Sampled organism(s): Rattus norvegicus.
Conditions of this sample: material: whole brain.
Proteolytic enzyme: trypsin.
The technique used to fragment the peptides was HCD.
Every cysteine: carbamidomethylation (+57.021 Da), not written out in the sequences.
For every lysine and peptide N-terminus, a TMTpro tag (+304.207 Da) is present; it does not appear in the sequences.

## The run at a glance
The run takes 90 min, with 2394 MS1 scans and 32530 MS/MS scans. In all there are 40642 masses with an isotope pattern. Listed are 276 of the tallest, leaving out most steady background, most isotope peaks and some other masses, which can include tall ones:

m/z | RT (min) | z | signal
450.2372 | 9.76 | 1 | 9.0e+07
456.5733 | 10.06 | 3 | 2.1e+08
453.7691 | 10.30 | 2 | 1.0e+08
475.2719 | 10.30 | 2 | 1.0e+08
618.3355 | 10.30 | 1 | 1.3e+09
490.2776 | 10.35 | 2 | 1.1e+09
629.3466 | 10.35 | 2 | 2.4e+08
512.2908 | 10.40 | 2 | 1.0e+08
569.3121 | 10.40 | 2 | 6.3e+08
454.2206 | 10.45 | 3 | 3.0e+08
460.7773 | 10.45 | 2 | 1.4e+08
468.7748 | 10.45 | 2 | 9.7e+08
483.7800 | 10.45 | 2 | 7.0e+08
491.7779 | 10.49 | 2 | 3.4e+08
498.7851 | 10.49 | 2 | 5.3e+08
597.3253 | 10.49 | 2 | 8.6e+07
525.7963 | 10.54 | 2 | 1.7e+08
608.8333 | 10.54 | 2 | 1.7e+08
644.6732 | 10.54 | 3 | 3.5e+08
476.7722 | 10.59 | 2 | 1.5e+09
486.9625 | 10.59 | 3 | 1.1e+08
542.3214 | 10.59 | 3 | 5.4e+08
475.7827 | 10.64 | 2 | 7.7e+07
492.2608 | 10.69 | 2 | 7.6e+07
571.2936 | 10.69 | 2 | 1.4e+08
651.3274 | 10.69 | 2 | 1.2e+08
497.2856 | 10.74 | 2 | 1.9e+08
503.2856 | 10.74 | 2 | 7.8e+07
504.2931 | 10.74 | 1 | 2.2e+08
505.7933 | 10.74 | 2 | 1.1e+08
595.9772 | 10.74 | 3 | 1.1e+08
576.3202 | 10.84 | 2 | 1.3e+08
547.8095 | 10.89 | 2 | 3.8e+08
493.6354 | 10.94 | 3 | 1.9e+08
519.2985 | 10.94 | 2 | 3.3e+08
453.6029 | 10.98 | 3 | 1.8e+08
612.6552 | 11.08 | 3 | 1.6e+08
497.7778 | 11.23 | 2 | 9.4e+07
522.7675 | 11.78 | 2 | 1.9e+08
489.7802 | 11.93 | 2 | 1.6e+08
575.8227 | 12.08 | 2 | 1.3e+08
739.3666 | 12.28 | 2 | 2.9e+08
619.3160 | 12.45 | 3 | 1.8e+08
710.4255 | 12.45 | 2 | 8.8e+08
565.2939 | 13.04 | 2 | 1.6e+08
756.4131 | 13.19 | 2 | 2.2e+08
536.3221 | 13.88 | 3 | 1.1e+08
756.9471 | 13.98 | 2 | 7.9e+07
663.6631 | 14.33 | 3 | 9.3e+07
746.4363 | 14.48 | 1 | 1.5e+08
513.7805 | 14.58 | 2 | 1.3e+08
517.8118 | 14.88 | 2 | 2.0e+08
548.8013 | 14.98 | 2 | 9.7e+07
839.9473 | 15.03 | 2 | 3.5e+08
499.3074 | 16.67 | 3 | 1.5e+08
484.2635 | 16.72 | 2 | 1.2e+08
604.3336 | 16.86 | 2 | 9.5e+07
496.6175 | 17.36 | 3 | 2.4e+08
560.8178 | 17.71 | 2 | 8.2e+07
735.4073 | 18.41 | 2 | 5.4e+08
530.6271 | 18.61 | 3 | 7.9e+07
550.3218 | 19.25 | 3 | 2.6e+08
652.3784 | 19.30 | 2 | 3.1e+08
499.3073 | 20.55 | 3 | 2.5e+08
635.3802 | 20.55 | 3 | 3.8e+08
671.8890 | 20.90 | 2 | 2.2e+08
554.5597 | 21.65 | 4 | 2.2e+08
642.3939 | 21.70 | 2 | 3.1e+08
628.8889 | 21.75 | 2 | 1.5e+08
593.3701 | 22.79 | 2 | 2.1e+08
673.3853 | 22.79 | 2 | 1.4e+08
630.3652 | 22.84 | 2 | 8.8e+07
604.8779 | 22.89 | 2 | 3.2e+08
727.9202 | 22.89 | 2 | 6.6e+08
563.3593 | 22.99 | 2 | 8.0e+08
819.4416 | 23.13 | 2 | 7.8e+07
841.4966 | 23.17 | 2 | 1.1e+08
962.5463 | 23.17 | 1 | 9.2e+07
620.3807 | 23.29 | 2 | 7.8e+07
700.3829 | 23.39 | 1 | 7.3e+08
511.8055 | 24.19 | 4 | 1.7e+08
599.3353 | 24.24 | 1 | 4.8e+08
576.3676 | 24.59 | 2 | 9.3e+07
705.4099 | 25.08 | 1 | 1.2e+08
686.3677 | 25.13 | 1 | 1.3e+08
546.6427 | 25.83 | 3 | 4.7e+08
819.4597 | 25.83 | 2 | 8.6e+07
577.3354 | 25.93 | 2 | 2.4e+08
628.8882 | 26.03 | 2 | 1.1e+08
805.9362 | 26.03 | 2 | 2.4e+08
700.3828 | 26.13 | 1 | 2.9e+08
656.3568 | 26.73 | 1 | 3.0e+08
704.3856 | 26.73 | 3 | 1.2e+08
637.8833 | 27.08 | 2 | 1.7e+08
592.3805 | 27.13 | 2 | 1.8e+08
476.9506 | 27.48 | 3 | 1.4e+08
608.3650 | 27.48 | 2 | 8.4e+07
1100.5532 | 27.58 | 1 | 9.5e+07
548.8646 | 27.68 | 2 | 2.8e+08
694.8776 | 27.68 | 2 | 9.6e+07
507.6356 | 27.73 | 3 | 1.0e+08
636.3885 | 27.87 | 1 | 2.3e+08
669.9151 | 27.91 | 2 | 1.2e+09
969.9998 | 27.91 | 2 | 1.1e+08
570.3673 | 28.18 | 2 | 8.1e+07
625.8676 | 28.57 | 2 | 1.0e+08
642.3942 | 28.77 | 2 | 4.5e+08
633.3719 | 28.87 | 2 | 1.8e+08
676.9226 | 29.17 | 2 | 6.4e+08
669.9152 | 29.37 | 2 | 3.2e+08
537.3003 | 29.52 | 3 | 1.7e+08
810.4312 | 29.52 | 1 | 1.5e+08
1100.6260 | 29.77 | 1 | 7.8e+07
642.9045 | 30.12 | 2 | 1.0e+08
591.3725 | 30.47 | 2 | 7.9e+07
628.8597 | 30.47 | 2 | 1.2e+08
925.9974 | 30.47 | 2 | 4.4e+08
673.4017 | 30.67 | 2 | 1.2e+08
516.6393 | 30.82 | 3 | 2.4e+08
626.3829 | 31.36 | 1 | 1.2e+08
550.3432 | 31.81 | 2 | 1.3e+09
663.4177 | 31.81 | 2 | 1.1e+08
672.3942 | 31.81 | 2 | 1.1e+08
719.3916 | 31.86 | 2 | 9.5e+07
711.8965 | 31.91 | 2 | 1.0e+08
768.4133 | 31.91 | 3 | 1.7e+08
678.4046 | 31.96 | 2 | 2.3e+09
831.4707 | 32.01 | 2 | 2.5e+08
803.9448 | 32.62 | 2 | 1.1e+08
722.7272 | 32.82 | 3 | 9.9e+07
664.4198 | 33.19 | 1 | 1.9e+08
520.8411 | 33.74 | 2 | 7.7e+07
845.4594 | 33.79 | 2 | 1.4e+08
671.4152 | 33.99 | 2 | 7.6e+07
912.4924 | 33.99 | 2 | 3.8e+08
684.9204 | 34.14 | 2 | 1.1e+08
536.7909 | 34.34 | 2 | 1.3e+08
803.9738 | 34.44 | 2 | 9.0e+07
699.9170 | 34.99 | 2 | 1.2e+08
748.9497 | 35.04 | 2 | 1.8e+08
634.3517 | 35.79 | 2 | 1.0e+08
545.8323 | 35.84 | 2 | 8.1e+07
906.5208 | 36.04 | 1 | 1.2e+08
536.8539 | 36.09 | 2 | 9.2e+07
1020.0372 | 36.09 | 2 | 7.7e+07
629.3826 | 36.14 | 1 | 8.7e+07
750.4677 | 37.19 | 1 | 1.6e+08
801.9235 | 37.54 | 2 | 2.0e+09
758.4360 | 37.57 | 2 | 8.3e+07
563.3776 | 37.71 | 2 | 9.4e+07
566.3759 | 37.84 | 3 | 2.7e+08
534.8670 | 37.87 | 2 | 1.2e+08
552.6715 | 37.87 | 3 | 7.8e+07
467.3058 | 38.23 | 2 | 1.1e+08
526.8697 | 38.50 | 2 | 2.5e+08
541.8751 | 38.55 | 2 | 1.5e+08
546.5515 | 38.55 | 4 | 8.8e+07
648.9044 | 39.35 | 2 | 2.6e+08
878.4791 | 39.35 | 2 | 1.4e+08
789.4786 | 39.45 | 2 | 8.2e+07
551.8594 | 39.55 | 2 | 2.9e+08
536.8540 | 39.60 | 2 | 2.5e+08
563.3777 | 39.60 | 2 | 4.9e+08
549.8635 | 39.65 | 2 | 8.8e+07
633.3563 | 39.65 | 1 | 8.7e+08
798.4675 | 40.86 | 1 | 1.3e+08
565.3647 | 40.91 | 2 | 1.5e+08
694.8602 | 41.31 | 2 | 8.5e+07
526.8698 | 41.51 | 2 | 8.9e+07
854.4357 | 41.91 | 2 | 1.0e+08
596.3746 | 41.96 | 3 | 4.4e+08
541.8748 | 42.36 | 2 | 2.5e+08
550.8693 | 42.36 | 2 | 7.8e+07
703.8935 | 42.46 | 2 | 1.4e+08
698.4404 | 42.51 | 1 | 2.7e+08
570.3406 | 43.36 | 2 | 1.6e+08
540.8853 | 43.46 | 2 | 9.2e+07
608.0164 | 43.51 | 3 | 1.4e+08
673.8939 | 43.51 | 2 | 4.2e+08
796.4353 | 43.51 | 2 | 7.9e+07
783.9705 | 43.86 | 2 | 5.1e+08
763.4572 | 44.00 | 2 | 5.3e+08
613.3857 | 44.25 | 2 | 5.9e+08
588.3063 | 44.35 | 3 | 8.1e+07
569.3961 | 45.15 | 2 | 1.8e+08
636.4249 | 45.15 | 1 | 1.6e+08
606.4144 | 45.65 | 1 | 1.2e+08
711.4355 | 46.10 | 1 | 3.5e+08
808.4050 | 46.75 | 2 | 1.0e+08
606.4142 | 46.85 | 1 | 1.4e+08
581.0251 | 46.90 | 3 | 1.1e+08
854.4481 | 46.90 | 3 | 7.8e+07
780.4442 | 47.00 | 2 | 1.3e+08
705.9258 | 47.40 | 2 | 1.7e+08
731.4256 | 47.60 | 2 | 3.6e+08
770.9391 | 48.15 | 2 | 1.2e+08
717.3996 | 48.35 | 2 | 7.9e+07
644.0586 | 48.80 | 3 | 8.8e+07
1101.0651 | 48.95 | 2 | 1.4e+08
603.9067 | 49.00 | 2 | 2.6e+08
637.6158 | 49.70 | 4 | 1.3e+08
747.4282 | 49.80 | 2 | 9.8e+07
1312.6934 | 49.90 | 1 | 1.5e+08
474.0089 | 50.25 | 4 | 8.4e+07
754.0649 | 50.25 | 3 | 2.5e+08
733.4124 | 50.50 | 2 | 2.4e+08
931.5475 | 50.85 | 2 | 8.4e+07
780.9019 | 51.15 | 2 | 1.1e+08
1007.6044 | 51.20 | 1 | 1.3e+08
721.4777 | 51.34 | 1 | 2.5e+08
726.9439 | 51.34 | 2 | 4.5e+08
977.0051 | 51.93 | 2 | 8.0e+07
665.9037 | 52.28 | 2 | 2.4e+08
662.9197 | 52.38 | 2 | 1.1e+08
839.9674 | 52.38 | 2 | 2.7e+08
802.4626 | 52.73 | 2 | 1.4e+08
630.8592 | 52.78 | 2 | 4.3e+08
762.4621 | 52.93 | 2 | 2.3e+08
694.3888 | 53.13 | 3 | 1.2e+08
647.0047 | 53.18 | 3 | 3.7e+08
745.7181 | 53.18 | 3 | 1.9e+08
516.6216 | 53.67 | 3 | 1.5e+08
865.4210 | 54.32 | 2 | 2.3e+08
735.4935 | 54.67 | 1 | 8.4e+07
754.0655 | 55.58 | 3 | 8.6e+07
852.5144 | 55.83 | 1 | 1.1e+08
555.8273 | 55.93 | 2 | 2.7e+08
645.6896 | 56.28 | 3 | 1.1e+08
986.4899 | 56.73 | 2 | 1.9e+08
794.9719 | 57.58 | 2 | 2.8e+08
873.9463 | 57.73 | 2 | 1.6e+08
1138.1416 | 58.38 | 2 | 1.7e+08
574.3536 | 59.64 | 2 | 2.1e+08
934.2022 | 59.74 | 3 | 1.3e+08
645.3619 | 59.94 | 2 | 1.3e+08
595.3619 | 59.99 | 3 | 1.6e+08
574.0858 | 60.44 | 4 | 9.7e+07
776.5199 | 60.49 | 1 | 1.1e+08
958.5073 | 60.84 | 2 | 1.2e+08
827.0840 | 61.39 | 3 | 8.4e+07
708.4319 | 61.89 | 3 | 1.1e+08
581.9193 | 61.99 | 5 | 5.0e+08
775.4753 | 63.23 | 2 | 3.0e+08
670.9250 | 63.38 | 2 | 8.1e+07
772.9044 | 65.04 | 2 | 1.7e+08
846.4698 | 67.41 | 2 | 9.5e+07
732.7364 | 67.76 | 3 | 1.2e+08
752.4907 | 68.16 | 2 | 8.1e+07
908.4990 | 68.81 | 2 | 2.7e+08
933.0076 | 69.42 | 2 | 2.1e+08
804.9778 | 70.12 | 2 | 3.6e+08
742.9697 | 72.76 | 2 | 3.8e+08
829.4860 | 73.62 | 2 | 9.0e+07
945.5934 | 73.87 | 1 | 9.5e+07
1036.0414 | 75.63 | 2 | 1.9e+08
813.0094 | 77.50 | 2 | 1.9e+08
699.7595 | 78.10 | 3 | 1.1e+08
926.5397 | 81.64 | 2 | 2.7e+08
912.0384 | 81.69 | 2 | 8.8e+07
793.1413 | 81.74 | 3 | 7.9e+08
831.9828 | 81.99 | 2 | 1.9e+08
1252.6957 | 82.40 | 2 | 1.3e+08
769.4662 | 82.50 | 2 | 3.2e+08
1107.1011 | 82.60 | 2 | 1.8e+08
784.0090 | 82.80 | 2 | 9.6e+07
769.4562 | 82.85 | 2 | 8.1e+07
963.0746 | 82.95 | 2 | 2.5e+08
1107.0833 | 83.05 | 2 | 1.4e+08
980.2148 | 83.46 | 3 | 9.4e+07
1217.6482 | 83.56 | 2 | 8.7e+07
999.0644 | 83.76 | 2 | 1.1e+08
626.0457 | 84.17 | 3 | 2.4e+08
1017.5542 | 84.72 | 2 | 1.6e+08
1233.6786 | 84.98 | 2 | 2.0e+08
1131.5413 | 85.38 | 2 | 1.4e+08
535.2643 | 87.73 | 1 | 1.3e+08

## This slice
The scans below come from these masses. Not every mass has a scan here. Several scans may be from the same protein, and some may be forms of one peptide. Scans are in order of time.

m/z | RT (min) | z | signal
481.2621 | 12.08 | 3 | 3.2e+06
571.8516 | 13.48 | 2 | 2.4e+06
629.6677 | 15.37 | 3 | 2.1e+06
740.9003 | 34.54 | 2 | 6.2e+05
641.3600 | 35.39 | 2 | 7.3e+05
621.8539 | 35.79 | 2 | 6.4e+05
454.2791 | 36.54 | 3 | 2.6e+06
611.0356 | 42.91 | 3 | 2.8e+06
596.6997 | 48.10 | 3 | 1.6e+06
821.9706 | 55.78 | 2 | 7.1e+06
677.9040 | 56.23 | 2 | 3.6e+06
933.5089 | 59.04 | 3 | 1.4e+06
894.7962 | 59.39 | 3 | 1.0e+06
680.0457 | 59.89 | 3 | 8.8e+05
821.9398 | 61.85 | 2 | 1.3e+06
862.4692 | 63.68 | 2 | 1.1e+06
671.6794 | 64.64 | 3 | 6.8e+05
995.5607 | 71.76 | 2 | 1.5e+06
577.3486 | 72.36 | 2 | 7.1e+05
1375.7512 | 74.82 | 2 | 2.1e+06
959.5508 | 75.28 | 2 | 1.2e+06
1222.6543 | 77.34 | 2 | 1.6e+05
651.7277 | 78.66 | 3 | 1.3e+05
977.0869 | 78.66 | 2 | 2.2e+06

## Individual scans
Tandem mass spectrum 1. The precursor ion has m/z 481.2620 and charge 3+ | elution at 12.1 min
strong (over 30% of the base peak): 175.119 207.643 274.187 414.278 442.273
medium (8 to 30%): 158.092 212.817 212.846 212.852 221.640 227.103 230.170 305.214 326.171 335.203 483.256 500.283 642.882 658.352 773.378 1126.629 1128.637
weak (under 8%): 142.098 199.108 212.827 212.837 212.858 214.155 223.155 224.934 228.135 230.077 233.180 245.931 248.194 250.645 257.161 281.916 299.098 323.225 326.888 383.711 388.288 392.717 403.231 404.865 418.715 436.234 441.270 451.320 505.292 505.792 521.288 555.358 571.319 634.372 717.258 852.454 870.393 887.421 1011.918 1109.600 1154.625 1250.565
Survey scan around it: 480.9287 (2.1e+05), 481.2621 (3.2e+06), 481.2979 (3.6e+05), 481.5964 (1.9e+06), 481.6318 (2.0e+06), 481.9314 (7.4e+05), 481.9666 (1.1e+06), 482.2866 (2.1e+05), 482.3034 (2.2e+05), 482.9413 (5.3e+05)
Assignment: HINDSAPEVR
How sure: 99%
Competing matches: nothing close
Matched peaks:
mz,ion
442.27,b1
274.19,y2
414.28,a1
175.12,y1
305.21,cleaved tag
500.28,y4
658.35,y6
227.10,internal PE
483.26,y4-NH3
221.64,b1++
158.09,y1-NH3
773.38,y7
335.20,b3++
326.17,internal PEV
887.42,y8
392.72,b4++
571.32,y5
257.16,y2-NH3
250.65,y4++
199.11,internal PE-CO
555.36,b2
436.23,b5++
870.39,y8-NH3
230.08,internal ND
403.23,y3
228.14,internal IN
383.71,b4-H2O++

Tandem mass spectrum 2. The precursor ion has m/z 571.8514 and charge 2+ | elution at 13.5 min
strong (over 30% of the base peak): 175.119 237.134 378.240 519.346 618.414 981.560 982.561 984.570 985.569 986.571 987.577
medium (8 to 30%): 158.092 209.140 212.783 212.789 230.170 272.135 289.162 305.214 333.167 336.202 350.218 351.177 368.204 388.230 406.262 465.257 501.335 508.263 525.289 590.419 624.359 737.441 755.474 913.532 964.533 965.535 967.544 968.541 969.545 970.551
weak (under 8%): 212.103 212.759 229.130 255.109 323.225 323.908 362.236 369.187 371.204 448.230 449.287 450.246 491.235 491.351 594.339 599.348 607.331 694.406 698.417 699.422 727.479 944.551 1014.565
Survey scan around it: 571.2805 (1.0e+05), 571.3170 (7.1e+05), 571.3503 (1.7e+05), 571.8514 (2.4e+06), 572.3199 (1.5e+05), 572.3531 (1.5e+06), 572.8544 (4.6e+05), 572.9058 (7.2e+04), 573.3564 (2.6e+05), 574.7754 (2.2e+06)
Assignment: TLVHVNR
How sure: 99%
Competing matches: nothing close
Matched peaks:
mz,ion
618.41,b3
175.12,y1
519.35,b2
378.24,b4++
508.26,y4-NH3
406.26,b1
525.29,y4
272.14,y2-NH3
755.47,b4
289.16,y2
388.23,y3
590.42,a3
350.22,internal LVH
336.20,internal VHV
158.09,y1-NH3
351.18,internal HVN
737.44,y6
624.36,y5
305.21,cleaved tag
501.34,b2-H2O
371.20,y3-NH3
727.48,a4
491.35,a2
450.25,internal VHVN
449.29,internal LVHV
607.33,y5-NH3

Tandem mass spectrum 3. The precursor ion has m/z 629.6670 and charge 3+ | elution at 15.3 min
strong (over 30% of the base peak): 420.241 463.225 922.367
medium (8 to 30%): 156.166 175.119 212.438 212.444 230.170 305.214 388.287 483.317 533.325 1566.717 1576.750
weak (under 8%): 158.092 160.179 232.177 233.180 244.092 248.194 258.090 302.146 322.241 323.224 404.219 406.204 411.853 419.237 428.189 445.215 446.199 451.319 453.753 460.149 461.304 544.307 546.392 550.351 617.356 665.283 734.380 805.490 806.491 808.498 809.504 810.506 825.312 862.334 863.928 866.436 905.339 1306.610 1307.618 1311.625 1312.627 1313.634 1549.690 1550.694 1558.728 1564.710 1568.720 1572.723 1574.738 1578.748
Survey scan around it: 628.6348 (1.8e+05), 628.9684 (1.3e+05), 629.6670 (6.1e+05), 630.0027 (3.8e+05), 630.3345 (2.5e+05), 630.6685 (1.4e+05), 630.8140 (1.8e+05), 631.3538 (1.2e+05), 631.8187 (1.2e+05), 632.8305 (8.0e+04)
Assignment: DLKPCSDGSGSR
How sure: 99%
Competing matches: nothing close
Matched peaks:
mz,ion
463.23,y5
420.24,b1
922.37,y9
175.12,y1
305.21,cleaved tag
533.33,b2
483.32,b3++
158.09,y1-NH3
445.22,y5-H2O
734.38,y11++
905.34,y9-NH3
460.15,internal PCSD
665.28,y7
546.39,internal LK
446.20,y5-NH3
406.20,y4
302.15,y3-NH3
825.31,y8
258.09,internal PC

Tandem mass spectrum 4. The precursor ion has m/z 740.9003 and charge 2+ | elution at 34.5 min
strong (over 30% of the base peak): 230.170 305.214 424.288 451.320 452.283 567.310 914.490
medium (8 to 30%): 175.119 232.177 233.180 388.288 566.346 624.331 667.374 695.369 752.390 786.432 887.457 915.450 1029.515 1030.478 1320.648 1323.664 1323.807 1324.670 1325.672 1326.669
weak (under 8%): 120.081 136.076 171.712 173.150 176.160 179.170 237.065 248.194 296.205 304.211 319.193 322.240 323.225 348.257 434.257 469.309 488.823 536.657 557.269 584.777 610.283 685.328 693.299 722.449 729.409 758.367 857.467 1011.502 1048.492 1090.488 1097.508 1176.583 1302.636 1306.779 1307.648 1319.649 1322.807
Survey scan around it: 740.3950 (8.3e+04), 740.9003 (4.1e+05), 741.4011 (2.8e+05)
Assignment: FDGAGYDK
How sure: 99%
Competing matches: nothing close
Matched peaks:
mz,ion
451.32,y1
567.31,b2
305.21,cleaved tag
914.49,y6
424.29,a1
452.28,b1
1030.48,b7
786.43,y4
695.37,b4
624.33,b3
566.35,y2
752.39,b5
667.37,a4
1029.52,y7
915.45,b6
887.46,a6
729.41,y3
120.08,F immonium
136.08,Y immonium
857.47,y5
1011.50,y7-H2O

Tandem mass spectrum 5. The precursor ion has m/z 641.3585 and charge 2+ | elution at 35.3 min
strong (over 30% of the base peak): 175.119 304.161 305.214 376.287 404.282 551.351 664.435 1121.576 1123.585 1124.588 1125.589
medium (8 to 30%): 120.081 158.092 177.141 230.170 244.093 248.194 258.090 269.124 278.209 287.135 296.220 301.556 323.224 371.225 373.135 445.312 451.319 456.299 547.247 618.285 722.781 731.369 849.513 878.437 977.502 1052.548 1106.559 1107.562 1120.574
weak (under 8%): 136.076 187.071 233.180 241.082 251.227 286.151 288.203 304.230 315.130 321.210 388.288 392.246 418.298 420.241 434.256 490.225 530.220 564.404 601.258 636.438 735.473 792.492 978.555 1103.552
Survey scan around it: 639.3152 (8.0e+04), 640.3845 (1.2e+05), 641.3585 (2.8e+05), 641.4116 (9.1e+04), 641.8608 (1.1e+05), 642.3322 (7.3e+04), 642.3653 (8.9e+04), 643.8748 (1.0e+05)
Assignment: VFIAGGEER
How sure: 99%
Competing matches: nothing close
Matched peaks:
mz,ion
304.16,y2
175.12,y1
404.28,b1
551.35,b2
305.21,cleaved tag
376.29,a1
664.44,b3
878.44,y8
158.09,y1-NH3
618.29,y6
731.37,y7
287.14,y2-NH3
120.08,F immonium
547.25,y5
244.09,internal GGE
849.51,b6
373.14,internal GGEE
601.26,y6-NH3
315.13,internal AGGE
735.47,b4
978.56,b7
187.07,internal GE
792.49,b5
490.23,y4
636.44,a3
530.22,y5-NH3
286.15,y2-H2O

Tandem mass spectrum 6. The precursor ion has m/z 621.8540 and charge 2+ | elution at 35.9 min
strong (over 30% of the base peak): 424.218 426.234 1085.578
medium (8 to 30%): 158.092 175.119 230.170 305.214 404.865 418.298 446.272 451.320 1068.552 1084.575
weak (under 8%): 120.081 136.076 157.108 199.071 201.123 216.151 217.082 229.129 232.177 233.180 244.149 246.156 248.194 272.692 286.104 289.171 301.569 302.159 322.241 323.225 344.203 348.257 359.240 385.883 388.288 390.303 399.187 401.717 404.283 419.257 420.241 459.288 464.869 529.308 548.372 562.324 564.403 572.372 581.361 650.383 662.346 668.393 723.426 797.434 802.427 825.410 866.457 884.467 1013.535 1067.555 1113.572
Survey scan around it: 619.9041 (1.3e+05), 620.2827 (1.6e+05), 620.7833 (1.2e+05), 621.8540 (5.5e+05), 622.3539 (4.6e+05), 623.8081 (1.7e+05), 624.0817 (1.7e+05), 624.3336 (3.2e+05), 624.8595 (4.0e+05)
Assignment: LYSESLAR
How sure: 99%
Competing matches: nothing close
Matched peaks:
mz,ion
175.12,y1
446.27,y4
305.21,cleaved tag
418.30,b1
158.09,y1-NH3
390.30,a1
581.36,b2
797.43,b4
884.47,b5
136.08,Y immonium
825.41,y7
229.13,y2-NH3
866.46,b5-H2O
246.16,y2
359.24,y3
668.39,b3
662.35,y6
650.38,b3-H2O
157.11,y1-H2O

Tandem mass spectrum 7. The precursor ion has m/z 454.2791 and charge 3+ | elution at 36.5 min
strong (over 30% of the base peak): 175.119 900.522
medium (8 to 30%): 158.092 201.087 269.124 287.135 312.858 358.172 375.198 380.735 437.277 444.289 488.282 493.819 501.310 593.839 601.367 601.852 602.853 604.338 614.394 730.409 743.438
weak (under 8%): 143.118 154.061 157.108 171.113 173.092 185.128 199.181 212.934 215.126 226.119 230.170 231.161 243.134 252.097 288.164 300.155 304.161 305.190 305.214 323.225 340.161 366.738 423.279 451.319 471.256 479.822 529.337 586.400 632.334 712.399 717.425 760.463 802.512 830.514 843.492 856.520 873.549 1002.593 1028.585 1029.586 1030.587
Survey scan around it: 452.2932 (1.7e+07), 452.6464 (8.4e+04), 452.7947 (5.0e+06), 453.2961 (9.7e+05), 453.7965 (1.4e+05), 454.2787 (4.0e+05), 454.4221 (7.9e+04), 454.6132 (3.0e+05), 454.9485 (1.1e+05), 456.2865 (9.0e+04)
Assignment: RGLEILAER
How sure: 99%
Competing matches: nothing close
Matched peaks:
mz,ion
175.12,y1
900.52,y8
488.28,y4
158.09,y1-NH3
601.37,y5
501.31,b2-NH3
375.20,y3
380.74,b4++
743.44,b4-NH3
730.41,y6
493.82,b6++
614.39,b3-NH3
201.09,internal AE
437.28,b5++
358.17,y3-NH3
287.14,y2-NH3
873.55,b5
760.46,b4
304.16,y2
305.21,cleaved tag
231.16,b1++
529.34,b7++
143.12,internal GL-CO
173.09,internal AE-CO
157.11,y1-H2O
471.26,y4-NH3
171.11,internal GL
843.49,y7
300.16,internal GLE
712.40,y6-H2O
243.13,internal LE
856.52,b5-NH3
185.13,internal LA

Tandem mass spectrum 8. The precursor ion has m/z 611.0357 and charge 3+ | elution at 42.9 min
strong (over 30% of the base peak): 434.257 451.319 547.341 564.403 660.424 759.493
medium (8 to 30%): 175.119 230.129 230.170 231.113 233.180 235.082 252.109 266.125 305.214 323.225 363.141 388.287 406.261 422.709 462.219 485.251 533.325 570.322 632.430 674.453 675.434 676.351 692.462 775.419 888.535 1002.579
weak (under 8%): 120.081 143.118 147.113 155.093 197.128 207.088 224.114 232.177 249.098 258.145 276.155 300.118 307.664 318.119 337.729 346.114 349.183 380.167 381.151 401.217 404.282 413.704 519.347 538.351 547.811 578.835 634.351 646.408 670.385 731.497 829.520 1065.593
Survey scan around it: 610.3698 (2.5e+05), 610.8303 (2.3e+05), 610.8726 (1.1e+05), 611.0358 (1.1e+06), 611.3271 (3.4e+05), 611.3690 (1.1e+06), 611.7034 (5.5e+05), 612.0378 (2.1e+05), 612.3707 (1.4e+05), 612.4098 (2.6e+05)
Assignment: ELLVENHQLK
How sure: 99%
Competing matches: nothing close
Matched peaks:
mz,ion
451.32,y1
660.42,b3
564.40,y2
547.34,b2
434.26,b1
759.49,b4
1002.58,b6
888.54,b5
305.21,cleaved tag
692.46,y3
675.43,y3-NH3
570.32,b7++
252.11,internal NH
266.13,internal HQ
363.14,internal ENH-H2O
674.45,y3-H2O
632.43,a3
406.26,a1
519.35,a2
380.17,internal NHQ
634.35,b8++
224.11,internal NH-CO
829.52,y4
381.15,internal ENH
731.50,a4

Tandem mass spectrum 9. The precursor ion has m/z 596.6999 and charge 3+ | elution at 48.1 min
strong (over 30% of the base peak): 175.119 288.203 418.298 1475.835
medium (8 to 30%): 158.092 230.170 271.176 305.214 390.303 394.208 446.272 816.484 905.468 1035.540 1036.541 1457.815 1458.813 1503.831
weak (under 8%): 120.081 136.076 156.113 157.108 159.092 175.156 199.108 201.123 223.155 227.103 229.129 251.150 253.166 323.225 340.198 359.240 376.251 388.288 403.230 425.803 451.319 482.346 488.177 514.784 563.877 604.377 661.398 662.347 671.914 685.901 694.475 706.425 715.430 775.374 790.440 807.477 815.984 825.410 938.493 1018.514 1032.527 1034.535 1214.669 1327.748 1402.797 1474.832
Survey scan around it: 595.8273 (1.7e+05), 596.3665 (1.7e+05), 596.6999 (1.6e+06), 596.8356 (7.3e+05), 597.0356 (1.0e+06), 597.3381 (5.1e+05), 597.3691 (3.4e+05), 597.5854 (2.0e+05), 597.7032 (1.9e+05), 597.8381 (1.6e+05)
Compared with scan 6, the neutral mass is about 545.38 Da heavier. The peaks in common include that scan's b1, y1, y3, y4, y6 and y7.
Assignment: IKLYSESLAR
How sure: 99%
Competing matches: nothing close
Matched peaks:
mz,ion
175.12,y1
418.30,b1
446.27,y4
305.21,cleaved tag
390.30,a1
158.09,y1-NH3
425.80,b2++
136.08,Y immonium
825.41,y7
715.43,b7++
662.35,y6
938.49,y8
563.88,b4++
685.90,y9++
157.11,y1-H2O
482.35,b3++
671.91,b6++
359.24,y3
229.13,y2-NH3
706.43,b7-H2O++

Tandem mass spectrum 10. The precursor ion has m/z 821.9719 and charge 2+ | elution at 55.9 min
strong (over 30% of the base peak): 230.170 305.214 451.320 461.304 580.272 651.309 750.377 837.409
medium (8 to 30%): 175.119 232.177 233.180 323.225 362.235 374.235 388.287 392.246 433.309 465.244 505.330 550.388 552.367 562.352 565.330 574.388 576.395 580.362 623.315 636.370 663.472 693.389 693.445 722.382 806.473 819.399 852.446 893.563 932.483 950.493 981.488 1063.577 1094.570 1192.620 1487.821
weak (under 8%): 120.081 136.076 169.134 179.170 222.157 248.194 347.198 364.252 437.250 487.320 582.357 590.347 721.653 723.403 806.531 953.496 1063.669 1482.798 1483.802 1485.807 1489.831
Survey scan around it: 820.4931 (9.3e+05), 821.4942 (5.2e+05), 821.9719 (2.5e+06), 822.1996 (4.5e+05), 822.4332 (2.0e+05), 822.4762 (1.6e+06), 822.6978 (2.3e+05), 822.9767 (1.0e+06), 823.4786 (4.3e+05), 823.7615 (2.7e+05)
Assignment: CDAVSILEK
How sure: 99%
Competing matches: nothing close
Matched peaks:
mz,ion
451.32,y1
580.27,b2
305.21,cleaved tag
651.31,b3
750.38,b4
837.41,b5
819.40,b5-H2O
693.45,y3
893.56,y5
932.48,b6-H2O
433.31,y1-H2O
580.36,y2
722.38,a4
950.49,b6
1063.58,b7
465.24,b1
1192.62,b8
623.32,a3
562.35,y2-H2O
1063.67,y7
806.53,y4
437.25,a1

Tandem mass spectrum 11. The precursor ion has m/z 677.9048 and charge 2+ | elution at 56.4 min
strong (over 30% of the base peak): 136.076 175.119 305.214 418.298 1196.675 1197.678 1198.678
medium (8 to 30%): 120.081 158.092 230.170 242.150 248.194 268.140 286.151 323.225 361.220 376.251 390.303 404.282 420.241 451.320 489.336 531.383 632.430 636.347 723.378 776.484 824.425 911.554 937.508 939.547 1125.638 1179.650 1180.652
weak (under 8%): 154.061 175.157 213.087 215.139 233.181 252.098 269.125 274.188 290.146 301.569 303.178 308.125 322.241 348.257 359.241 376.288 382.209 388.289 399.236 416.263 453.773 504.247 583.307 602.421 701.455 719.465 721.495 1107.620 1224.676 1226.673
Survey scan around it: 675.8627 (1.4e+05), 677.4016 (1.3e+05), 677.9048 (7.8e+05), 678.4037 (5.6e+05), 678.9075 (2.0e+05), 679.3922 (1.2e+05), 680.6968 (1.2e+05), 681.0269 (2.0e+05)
Assignment: LLTSGYLQR
How sure: 99%
Competing matches: nothing close
Matched peaks:
mz,ion
175.12,y1
418.30,b1
305.21,cleaved tag
136.08,Y immonium
776.48,b5
390.30,a1
531.38,b2
286.15,y2-NH3
937.51,y8
939.55,b6
158.09,y1-NH3
824.43,y7
911.55,a6
723.38,y6
636.35,y5
632.43,b3
303.18,y2
308.13,internal SGY
399.24,y3-NH3
701.46,b4-H2O
416.26,y3
719.47,b4

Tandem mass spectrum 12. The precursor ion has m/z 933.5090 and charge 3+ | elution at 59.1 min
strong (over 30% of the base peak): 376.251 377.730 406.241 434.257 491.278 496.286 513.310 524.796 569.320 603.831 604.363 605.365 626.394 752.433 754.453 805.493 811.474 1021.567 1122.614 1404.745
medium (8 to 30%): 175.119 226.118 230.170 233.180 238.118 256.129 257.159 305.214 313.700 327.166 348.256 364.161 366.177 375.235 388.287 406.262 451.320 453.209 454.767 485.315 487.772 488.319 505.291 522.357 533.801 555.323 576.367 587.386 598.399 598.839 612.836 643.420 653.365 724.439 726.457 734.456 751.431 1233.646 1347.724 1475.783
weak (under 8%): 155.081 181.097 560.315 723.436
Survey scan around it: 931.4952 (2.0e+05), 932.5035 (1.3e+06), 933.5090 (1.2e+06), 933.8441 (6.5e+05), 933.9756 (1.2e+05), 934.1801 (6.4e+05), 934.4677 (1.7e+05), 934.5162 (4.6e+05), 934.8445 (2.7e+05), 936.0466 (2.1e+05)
Assignment: AHLQGPTGASVAGPQTSEAFVITVR
How sure: 99%
Competing matches: nothing close
Matched peaks:
mz,ion
513.31,b2
603.83,b10-H2O++
754.45,b4
626.39,b3
376.25,b1
406.24,b5++
524.80,b8-H2O++
377.73,b4++
1404.75,y13
1021.57,y9
1122.61,y10
496.29,b7-H2O++
805.49,y7
811.47,b5
569.32,b9++
1475.78,y14
533.80,b8++
175.12,y1
226.12,internal PQ
305.21,cleaved tag
1347.72,y12
598.40,a3
257.16,b2++
485.32,a2
488.32,y4
375.24,y3
653.37,b11-H2O++
587.39,y5
612.84,b10++
327.17,internal PQT
505.29,b7++
734.46,y6
238.12,internal GPT-H2O
348.26,a1
454.77,b6++
313.70,b3++
256.13,internal GPT
726.46,a4
1233.65,y11-NH3
560.32,b9-H2O++
155.08,internal GP

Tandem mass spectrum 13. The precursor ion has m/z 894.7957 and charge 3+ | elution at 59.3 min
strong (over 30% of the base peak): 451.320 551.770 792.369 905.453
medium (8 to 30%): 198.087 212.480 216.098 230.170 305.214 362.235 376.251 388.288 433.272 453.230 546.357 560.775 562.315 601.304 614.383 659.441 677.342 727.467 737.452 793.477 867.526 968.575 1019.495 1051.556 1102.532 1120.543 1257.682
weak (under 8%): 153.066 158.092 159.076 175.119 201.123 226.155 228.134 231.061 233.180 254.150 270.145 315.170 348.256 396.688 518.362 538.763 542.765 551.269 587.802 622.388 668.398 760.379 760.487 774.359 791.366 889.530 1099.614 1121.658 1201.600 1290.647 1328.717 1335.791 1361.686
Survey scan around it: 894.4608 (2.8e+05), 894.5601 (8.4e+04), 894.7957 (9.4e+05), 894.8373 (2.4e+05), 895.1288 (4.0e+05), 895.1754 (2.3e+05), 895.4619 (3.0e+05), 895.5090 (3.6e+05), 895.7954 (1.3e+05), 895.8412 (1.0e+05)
Assignment: GAEDDLNTVAAGTM[Oxidation]TGMLYK
How sure: 60%
Competing matches: GAEDDLNTVAAGTMTGM[Oxidation]LYK, 40%
Matched peaks (best match):
mz,ion
792.37,b5
905.45,b6
451.32,y1
433.27,b2
614.38,y2
677.34,b4
198.09,internal NT-H2O
562.32,b3
305.21,cleaved tag
1019.50,b7
1102.53,b8-H2O
727.47,y3
216.10,internal NT
362.24,b1
1257.68,y9-CH4SO
1120.54,b8
1099.61,y7-CH4SO
774.36,b5-H2O
228.13,internal LN
1201.60,b9-H2O
201.12,internal TV
1328.72,y10-CH4SO
231.06,internal DD
159.08,internal GT
1290.65,b10
1361.69,b11

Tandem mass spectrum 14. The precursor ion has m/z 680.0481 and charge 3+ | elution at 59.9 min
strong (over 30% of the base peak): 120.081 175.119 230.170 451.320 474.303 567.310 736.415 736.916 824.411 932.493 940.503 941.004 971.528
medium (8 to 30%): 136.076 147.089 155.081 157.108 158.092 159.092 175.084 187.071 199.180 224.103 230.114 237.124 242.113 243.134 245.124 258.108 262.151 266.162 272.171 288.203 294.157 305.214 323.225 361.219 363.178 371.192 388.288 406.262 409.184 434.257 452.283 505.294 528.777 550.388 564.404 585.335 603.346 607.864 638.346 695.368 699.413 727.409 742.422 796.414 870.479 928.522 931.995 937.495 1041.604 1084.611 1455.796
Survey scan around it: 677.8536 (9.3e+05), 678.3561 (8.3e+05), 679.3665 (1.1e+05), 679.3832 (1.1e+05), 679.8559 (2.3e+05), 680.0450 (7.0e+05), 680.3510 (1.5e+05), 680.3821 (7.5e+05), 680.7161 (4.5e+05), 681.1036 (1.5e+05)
Assignment: FDAGELITQRELVSR
How sure: 99%
Competing matches: nothing close
Matched peaks:
mz,ion
175.12,y1
736.92,y13++ 13C
736.42,y13++
824.41,b5
971.53,y8-NH3
567.31,b2
474.30,y4
120.08,F immonium
158.09,y1-NH3
695.37,b4
305.21,cleaved tag
937.50,b6
262.15,y2
607.86,y10++
245.12,y2-NH3
258.11,internal AGE
603.35,y5
1084.61,y9-NH3
187.07,internal DA
452.28,b1
638.35,b3
361.22,y3
742.42,y6-NH3
585.34,y5-H2O
796.41,a5
870.48,y7-NH3
243.13,internal EL
727.41,y13-H2O++
371.19,internal AGEL
157.11,y1-H2O
230.11,internal TQ

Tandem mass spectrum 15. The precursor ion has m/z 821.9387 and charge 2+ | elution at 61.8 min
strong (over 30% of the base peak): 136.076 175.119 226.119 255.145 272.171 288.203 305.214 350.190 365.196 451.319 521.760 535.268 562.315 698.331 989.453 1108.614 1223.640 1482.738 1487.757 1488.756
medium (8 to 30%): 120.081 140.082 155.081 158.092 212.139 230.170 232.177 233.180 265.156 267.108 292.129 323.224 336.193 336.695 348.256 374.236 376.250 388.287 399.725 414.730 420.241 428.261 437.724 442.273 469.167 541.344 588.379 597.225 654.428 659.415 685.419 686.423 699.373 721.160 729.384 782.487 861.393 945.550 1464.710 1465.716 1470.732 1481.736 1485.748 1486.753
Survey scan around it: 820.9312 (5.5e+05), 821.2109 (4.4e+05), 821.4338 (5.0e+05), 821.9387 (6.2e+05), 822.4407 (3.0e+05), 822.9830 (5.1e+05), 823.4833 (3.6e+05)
Assignment: DDYYQILGVPR
How sure: 99%
Competing matches: nothing close
Matched peaks:
mz,ion
1108.61,y9
989.45,b5
1223.64,y10
136.08,Y immonium
698.33,b3
272.17,y2
535.27,b2
255.15,y2-NH3
305.21,cleaved tag
175.12,y1
861.39,b4
420.24,b1
428.26,y4
945.55,y8
158.09,y1-NH3
541.34,y5
782.49,y7
654.43,y6

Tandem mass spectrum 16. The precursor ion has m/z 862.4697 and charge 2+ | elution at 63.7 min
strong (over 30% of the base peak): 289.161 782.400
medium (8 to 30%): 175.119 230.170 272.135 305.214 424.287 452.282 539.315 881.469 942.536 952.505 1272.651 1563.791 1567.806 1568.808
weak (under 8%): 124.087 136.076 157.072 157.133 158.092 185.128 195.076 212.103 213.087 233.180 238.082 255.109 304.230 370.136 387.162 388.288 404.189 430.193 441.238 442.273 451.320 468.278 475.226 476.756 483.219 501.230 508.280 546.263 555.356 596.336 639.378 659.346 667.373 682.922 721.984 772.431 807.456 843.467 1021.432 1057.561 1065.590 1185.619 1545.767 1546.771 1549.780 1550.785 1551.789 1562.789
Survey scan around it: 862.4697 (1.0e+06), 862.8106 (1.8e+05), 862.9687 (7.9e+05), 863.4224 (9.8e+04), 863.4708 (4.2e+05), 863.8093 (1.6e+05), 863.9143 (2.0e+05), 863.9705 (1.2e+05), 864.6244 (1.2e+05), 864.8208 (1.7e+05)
Assignment: FSGADVAILAADNR
How sure: 99%
Competing matches: nothing close
Matched peaks:
mz,ion
289.16,y2
782.40,b5
942.54,y9
272.14,y2-NH3
952.51,b7
175.12,y1
452.28,b1
424.29,a1
305.21,cleaved tag
881.47,b6
539.32,b2
1272.65,y13
659.35,y6
843.47,y8
546.26,y5
1065.59,b8
158.09,y1-NH3
404.19,y3
596.34,b3
667.37,b4
1057.56,y10
639.38,a4
772.43,y7
1185.62,y12
387.16,y3-NH3
185.13,internal AI
475.23,y4
157.13,internal AI-CO

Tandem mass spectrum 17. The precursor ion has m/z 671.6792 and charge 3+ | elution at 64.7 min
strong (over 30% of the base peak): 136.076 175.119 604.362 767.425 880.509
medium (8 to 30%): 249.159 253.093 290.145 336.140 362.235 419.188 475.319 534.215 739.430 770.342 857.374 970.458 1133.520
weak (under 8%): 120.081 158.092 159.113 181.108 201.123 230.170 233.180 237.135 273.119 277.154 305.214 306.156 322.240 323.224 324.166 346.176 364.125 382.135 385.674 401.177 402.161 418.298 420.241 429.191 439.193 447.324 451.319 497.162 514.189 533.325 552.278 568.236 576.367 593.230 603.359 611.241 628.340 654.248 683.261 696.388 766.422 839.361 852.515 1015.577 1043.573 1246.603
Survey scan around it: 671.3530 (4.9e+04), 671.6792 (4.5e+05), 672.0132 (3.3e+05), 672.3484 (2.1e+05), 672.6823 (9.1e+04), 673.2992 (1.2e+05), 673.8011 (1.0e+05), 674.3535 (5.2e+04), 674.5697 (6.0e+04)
Assignment: GLEYLYLSVHDEDR
How sure: 99%
Competing matches: nothing close
Matched peaks:
mz,ion
136.08,Y immonium
604.36,b3
767.43,b4
175.12,y1
880.51,b5
857.37,y7
419.19,y3
290.15,y2
534.22,y4
475.32,b2
970.46,y8
253.09,internal HD
739.43,a4
336.14,y5++
362.24,b1
249.16,internal YL-CO
1133.52,y9
770.34,y6
576.37,a3
1043.57,b6
305.21,cleaved tag
447.32,a2
497.16,internal HDED
852.52,a5
306.16,internal SVH-H2O
277.15,internal YL
237.14,internal VH
439.19,internal SVHD
158.09,y1-NH3
1246.60,y10
401.18,y3-H2O
273.12,y2-NH3
324.17,internal SVH
201.12,internal LS
382.14,internal HDE
364.13,internal HDE-H2O
385.67,y6++
839.36,y7-H2O
402.16,y3-NH3
654.25,y5-NH3
429.19,y7++
1015.58,a6

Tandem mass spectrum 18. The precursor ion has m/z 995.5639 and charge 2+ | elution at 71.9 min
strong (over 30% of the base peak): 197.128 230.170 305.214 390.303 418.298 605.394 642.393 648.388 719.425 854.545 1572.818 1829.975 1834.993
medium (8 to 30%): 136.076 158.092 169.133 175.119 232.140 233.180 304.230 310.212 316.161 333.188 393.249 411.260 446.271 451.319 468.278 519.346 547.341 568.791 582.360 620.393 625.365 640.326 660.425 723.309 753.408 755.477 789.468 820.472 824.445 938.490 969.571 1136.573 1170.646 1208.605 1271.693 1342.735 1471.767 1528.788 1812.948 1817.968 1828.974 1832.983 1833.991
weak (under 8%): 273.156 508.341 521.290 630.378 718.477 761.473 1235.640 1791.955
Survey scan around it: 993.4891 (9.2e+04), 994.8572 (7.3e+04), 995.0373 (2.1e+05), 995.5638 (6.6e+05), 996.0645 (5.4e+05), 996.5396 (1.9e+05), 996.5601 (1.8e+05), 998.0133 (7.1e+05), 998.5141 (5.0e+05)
Assignment: ITEATSNDVLPVLTGR
How sure: 99%
Competing matches: nothing close
Matched peaks:
mz,ion
418.30,b1
854.55,y8
390.30,a1
305.21,cleaved tag
642.39,y6
719.43,b4
648.39,b3
1572.82,y15
197.13,internal PV
755.48,y7
1342.74,y13
175.12,y1
519.35,b2
1136.57,b8
310.21,internal VLP
446.27,y4
468.28,internal PVLTG
1271.69,y12
1170.65,y11
411.26,internal PVLT
625.37,y6-NH3
1471.77,y14
169.13,internal PV-CO
232.14,y2
333.19,y3
316.16,y3-NH3
969.57,y9
620.39,a3
820.47,b5
158.09,y1-NH3
1235.64,b9
630.38,b3-H2O

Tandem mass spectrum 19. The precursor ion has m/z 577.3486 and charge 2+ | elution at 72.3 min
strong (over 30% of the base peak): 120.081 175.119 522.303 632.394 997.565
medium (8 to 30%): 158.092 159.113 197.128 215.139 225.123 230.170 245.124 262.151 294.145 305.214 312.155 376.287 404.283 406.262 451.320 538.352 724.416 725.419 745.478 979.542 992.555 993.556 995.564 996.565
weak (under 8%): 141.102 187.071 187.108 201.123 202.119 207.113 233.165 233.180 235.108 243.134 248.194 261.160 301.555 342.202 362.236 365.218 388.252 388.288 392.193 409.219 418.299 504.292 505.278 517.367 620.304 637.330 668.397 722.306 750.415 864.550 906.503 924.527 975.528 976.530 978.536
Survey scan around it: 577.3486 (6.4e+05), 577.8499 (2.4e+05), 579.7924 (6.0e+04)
Assignment: VLDLFSR
How sure: 90%
Competing matches: nothing close
Matched peaks:
mz,ion
522.30,y4
632.39,b3
120.08,F immonium
175.12,y1
404.28,b1
245.12,y2-NH3
745.48,b4
158.09,y1-NH3
305.21,cleaved tag
376.29,a1
262.15,y2
392.19,y3-NH3
517.37,b2
637.33,y5
409.22,y3
504.29,y4-H2O
342.20,internal LDL
750.42,y6
233.17,internal LF-CO
505.28,y4-NH3
261.16,internal LF
235.11,internal FS
620.30,y5-NH3
207.11,internal FS-CO

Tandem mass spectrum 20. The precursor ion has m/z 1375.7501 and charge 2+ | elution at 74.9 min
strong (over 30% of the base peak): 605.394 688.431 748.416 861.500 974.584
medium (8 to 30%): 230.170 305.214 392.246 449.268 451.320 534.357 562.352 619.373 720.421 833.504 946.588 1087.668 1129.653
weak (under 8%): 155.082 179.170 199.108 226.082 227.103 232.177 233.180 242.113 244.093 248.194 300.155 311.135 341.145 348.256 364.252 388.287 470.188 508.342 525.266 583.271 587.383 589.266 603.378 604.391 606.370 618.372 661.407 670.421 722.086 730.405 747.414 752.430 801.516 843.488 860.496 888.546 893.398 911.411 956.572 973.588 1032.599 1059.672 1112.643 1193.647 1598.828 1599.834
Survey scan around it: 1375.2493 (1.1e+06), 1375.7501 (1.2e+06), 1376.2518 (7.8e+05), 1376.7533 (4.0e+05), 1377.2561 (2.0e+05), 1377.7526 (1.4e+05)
Assignment: ADGTVIILTHGNVNEFCPGK
How sure: 90%
Competing matches: nothing close
Matched peaks:
mz,ion
748.42,b5
605.39,y3
861.50,b6
974.58,b7
451.32,y1
1087.67,b8
720.42,a5
833.50,a6
305.21,cleaved tag
946.59,a7
508.34,y2
747.41,y4-H2O
730.41,b5-H2O
956.57,b7-H2O
226.08,internal NE-H2O
843.49,b6-H2O
587.38,y3-H2O
244.09,internal NE
155.08,internal PG
1059.67,a8
348.26,a1
Apparently also in the isolation window: SGLGELILPENEPGSSIM[Oxidation]PGK, charge 2, m/z 1375.25; its peaks: b2 449.27, b3 562.35, b4 619.37, y4 752.43, y9 1193.65

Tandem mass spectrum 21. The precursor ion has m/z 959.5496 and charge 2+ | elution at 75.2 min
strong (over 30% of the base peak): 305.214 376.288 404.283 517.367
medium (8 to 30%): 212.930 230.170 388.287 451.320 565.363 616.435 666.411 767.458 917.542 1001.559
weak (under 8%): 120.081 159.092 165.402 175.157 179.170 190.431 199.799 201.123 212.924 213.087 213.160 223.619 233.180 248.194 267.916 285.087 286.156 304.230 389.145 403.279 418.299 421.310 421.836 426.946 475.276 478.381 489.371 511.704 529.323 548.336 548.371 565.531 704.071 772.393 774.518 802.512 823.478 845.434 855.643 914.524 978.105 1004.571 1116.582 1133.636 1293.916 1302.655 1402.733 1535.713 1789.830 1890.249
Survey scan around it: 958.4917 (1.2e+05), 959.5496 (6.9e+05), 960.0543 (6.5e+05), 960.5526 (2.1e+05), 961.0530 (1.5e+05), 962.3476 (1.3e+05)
Assignment: VIVWDSFTTNK
How sure: 99%
Competing matches: nothing close
Matched peaks:
mz,ion
404.28,b1
517.37,b2
305.21,cleaved tag
376.29,a1
451.32,y1
616.44,b3
565.36,y2
917.54,b5
767.46,y4
666.41,y3
1001.56,y6
1116.58,y7
120.08,F immonium
914.52,y5
1004.57,b6
802.51,b4
159.09,W immonium
548.34,y2-NH3
489.37,a2
1302.66,y8
1133.64,b7-H2O
213.16,internal IV
286.16,internal VW
389.15,internal WDS
774.52,a4

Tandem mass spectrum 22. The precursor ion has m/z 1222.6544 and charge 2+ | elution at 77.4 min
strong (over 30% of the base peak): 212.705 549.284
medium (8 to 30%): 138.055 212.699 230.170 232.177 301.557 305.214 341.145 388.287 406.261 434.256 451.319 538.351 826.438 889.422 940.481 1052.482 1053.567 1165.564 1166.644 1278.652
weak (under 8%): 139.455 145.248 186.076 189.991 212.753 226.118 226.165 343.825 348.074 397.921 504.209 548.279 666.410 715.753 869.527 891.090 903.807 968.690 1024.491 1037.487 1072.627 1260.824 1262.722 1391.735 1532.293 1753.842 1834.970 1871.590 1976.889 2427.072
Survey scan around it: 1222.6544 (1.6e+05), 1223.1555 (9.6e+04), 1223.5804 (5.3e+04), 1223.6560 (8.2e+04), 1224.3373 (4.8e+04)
Assignment: EDPQDYLLLINCQSK
How sure: 99%
Competing matches: nothing close
Matched peaks:
mz,ion
549.28,b2
434.26,b1
889.42,b5
451.32,y1
538.35,y2
305.21,cleaved tag
341.15,internal DPQ
1052.48,b6
940.48,y5
1053.57,y6
826.44,y4
1165.56,b7
1278.65,b8
1166.64,y7
406.26,a1
504.21,internal PQDY
226.12,internal PQ
666.41,y3
1024.49,a6
1391.74,b9

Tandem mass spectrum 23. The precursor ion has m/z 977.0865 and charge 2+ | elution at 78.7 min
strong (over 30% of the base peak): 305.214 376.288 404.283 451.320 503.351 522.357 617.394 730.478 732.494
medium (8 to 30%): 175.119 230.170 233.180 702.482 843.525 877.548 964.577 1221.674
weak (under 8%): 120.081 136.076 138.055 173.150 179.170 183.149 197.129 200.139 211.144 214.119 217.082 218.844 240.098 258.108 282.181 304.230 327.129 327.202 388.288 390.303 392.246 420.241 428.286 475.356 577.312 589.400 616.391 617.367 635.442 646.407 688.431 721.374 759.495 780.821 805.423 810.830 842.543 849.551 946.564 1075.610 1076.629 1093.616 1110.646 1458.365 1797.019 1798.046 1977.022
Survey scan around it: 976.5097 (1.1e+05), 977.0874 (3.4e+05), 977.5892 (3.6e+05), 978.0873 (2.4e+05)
Assignment: VVNLFSEQPLAK
How sure: 99%
Competing matches: nothing close
Matched peaks:
mz,ion
404.28,b1
732.49,y4
451.32,y1
617.39,b3
376.29,a1
305.21,cleaved tag
730.48,b4
522.36,y2
503.35,b2
877.55,b5
1221.67,b8
702.48,a4
843.53,y5-NH3
964.58,b6
849.55,a5
1093.62,b7
1075.61,b7-H2O
589.40,a3
120.08,F immonium
214.12,internal VN
1076.63,y7
635.44,y3
211.14,internal PL
183.15,internal PL-CO
475.36,a2
946.56,b6-H2O
282.18,internal PLA
240.10,internal EQ-H2O
258.11,internal EQ
327.20,internal VNL
217.08,internal SE

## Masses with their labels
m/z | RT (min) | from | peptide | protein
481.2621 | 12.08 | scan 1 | HINDSAPEVR | Ckap5
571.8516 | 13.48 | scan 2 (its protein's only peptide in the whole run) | TLVHVNR | Eprs1 (rests on one peptide)
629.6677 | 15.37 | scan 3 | DLKPCSDGSGSR | Syt7
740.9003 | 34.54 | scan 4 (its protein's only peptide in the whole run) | FDGAGYDK | Katnal1 (rests on one peptide)
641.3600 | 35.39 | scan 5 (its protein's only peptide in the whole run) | VFIAGGEER | Ptk7 (rests on one peptide)
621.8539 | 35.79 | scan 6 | LYSESLAR | Gdi2 (or a close relative)
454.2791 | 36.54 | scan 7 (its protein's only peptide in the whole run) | RGLEILAER | Nub1 (rests on one peptide)
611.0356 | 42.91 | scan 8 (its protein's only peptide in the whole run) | ELLVENHQLK | Optn (rests on one peptide)
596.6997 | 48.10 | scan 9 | IKLYSESLAR | Gdi2 (or a close relative)
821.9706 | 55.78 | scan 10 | CDAVSILEK | Dync1li2
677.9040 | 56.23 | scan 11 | LLTSGYLQR | Otub1
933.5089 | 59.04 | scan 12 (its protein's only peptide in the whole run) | AHLQGPTGASVAGPQTSEAFVITVR | Cspg4 (rests on one peptide)
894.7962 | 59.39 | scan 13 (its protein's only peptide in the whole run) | GAEDDLNTVAAGTM[Oxidation]TGMLYK (site uncertain) | Timm23-ps8 (rests on one peptide)
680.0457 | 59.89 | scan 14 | FDAGELITQRELVSR | Phb1
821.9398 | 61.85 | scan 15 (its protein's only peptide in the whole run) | DDYYQILGVPR | Dnaja3 (rests on one peptide)
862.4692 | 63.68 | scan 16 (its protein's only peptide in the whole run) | FSGADVAILAADNR | Kndc1 (rests on one peptide)
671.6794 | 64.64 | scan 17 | GLEYLYLSVHDEDR | Dync1li2
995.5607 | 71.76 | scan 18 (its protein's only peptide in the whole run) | ITEATSNDVLPVLTGR | Inpp4b (rests on one peptide)
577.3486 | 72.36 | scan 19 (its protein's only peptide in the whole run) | VLDLFSR | Nat8f2 (rests on one peptide)
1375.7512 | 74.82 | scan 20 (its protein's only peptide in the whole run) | ADGTVIILTHGNVNEFCPGK | Nsun4 (rests on one peptide)
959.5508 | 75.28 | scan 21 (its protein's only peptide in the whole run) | VIVWDSFTTNK | Gnb5 (rests on one peptide)
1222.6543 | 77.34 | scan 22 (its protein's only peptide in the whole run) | EDPQDYLLLINCQSK | Gab1 (rests on one peptide)
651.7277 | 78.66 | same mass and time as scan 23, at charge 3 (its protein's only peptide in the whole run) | VVNLFSEQPLAK | Mrps33 (rests on one peptide)
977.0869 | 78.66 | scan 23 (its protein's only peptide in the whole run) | VVNLFSEQPLAK | Mrps33 (rests on one peptide)

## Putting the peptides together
- Scans 6 and 9: 2 peptides of Rab GDP dissociation inhibitor beta (Gdi2, P50399). These scans cover residues 209-218 of its 445 residues. Each could also come from a close relative.
- Scans 10 and 17: 2 peptides of Cytoplasmic dynein 1 light intermediate chain 2 (Dync1li2, Q62698). These scans cover residues 85-98 and 234-242 of its 497 residues.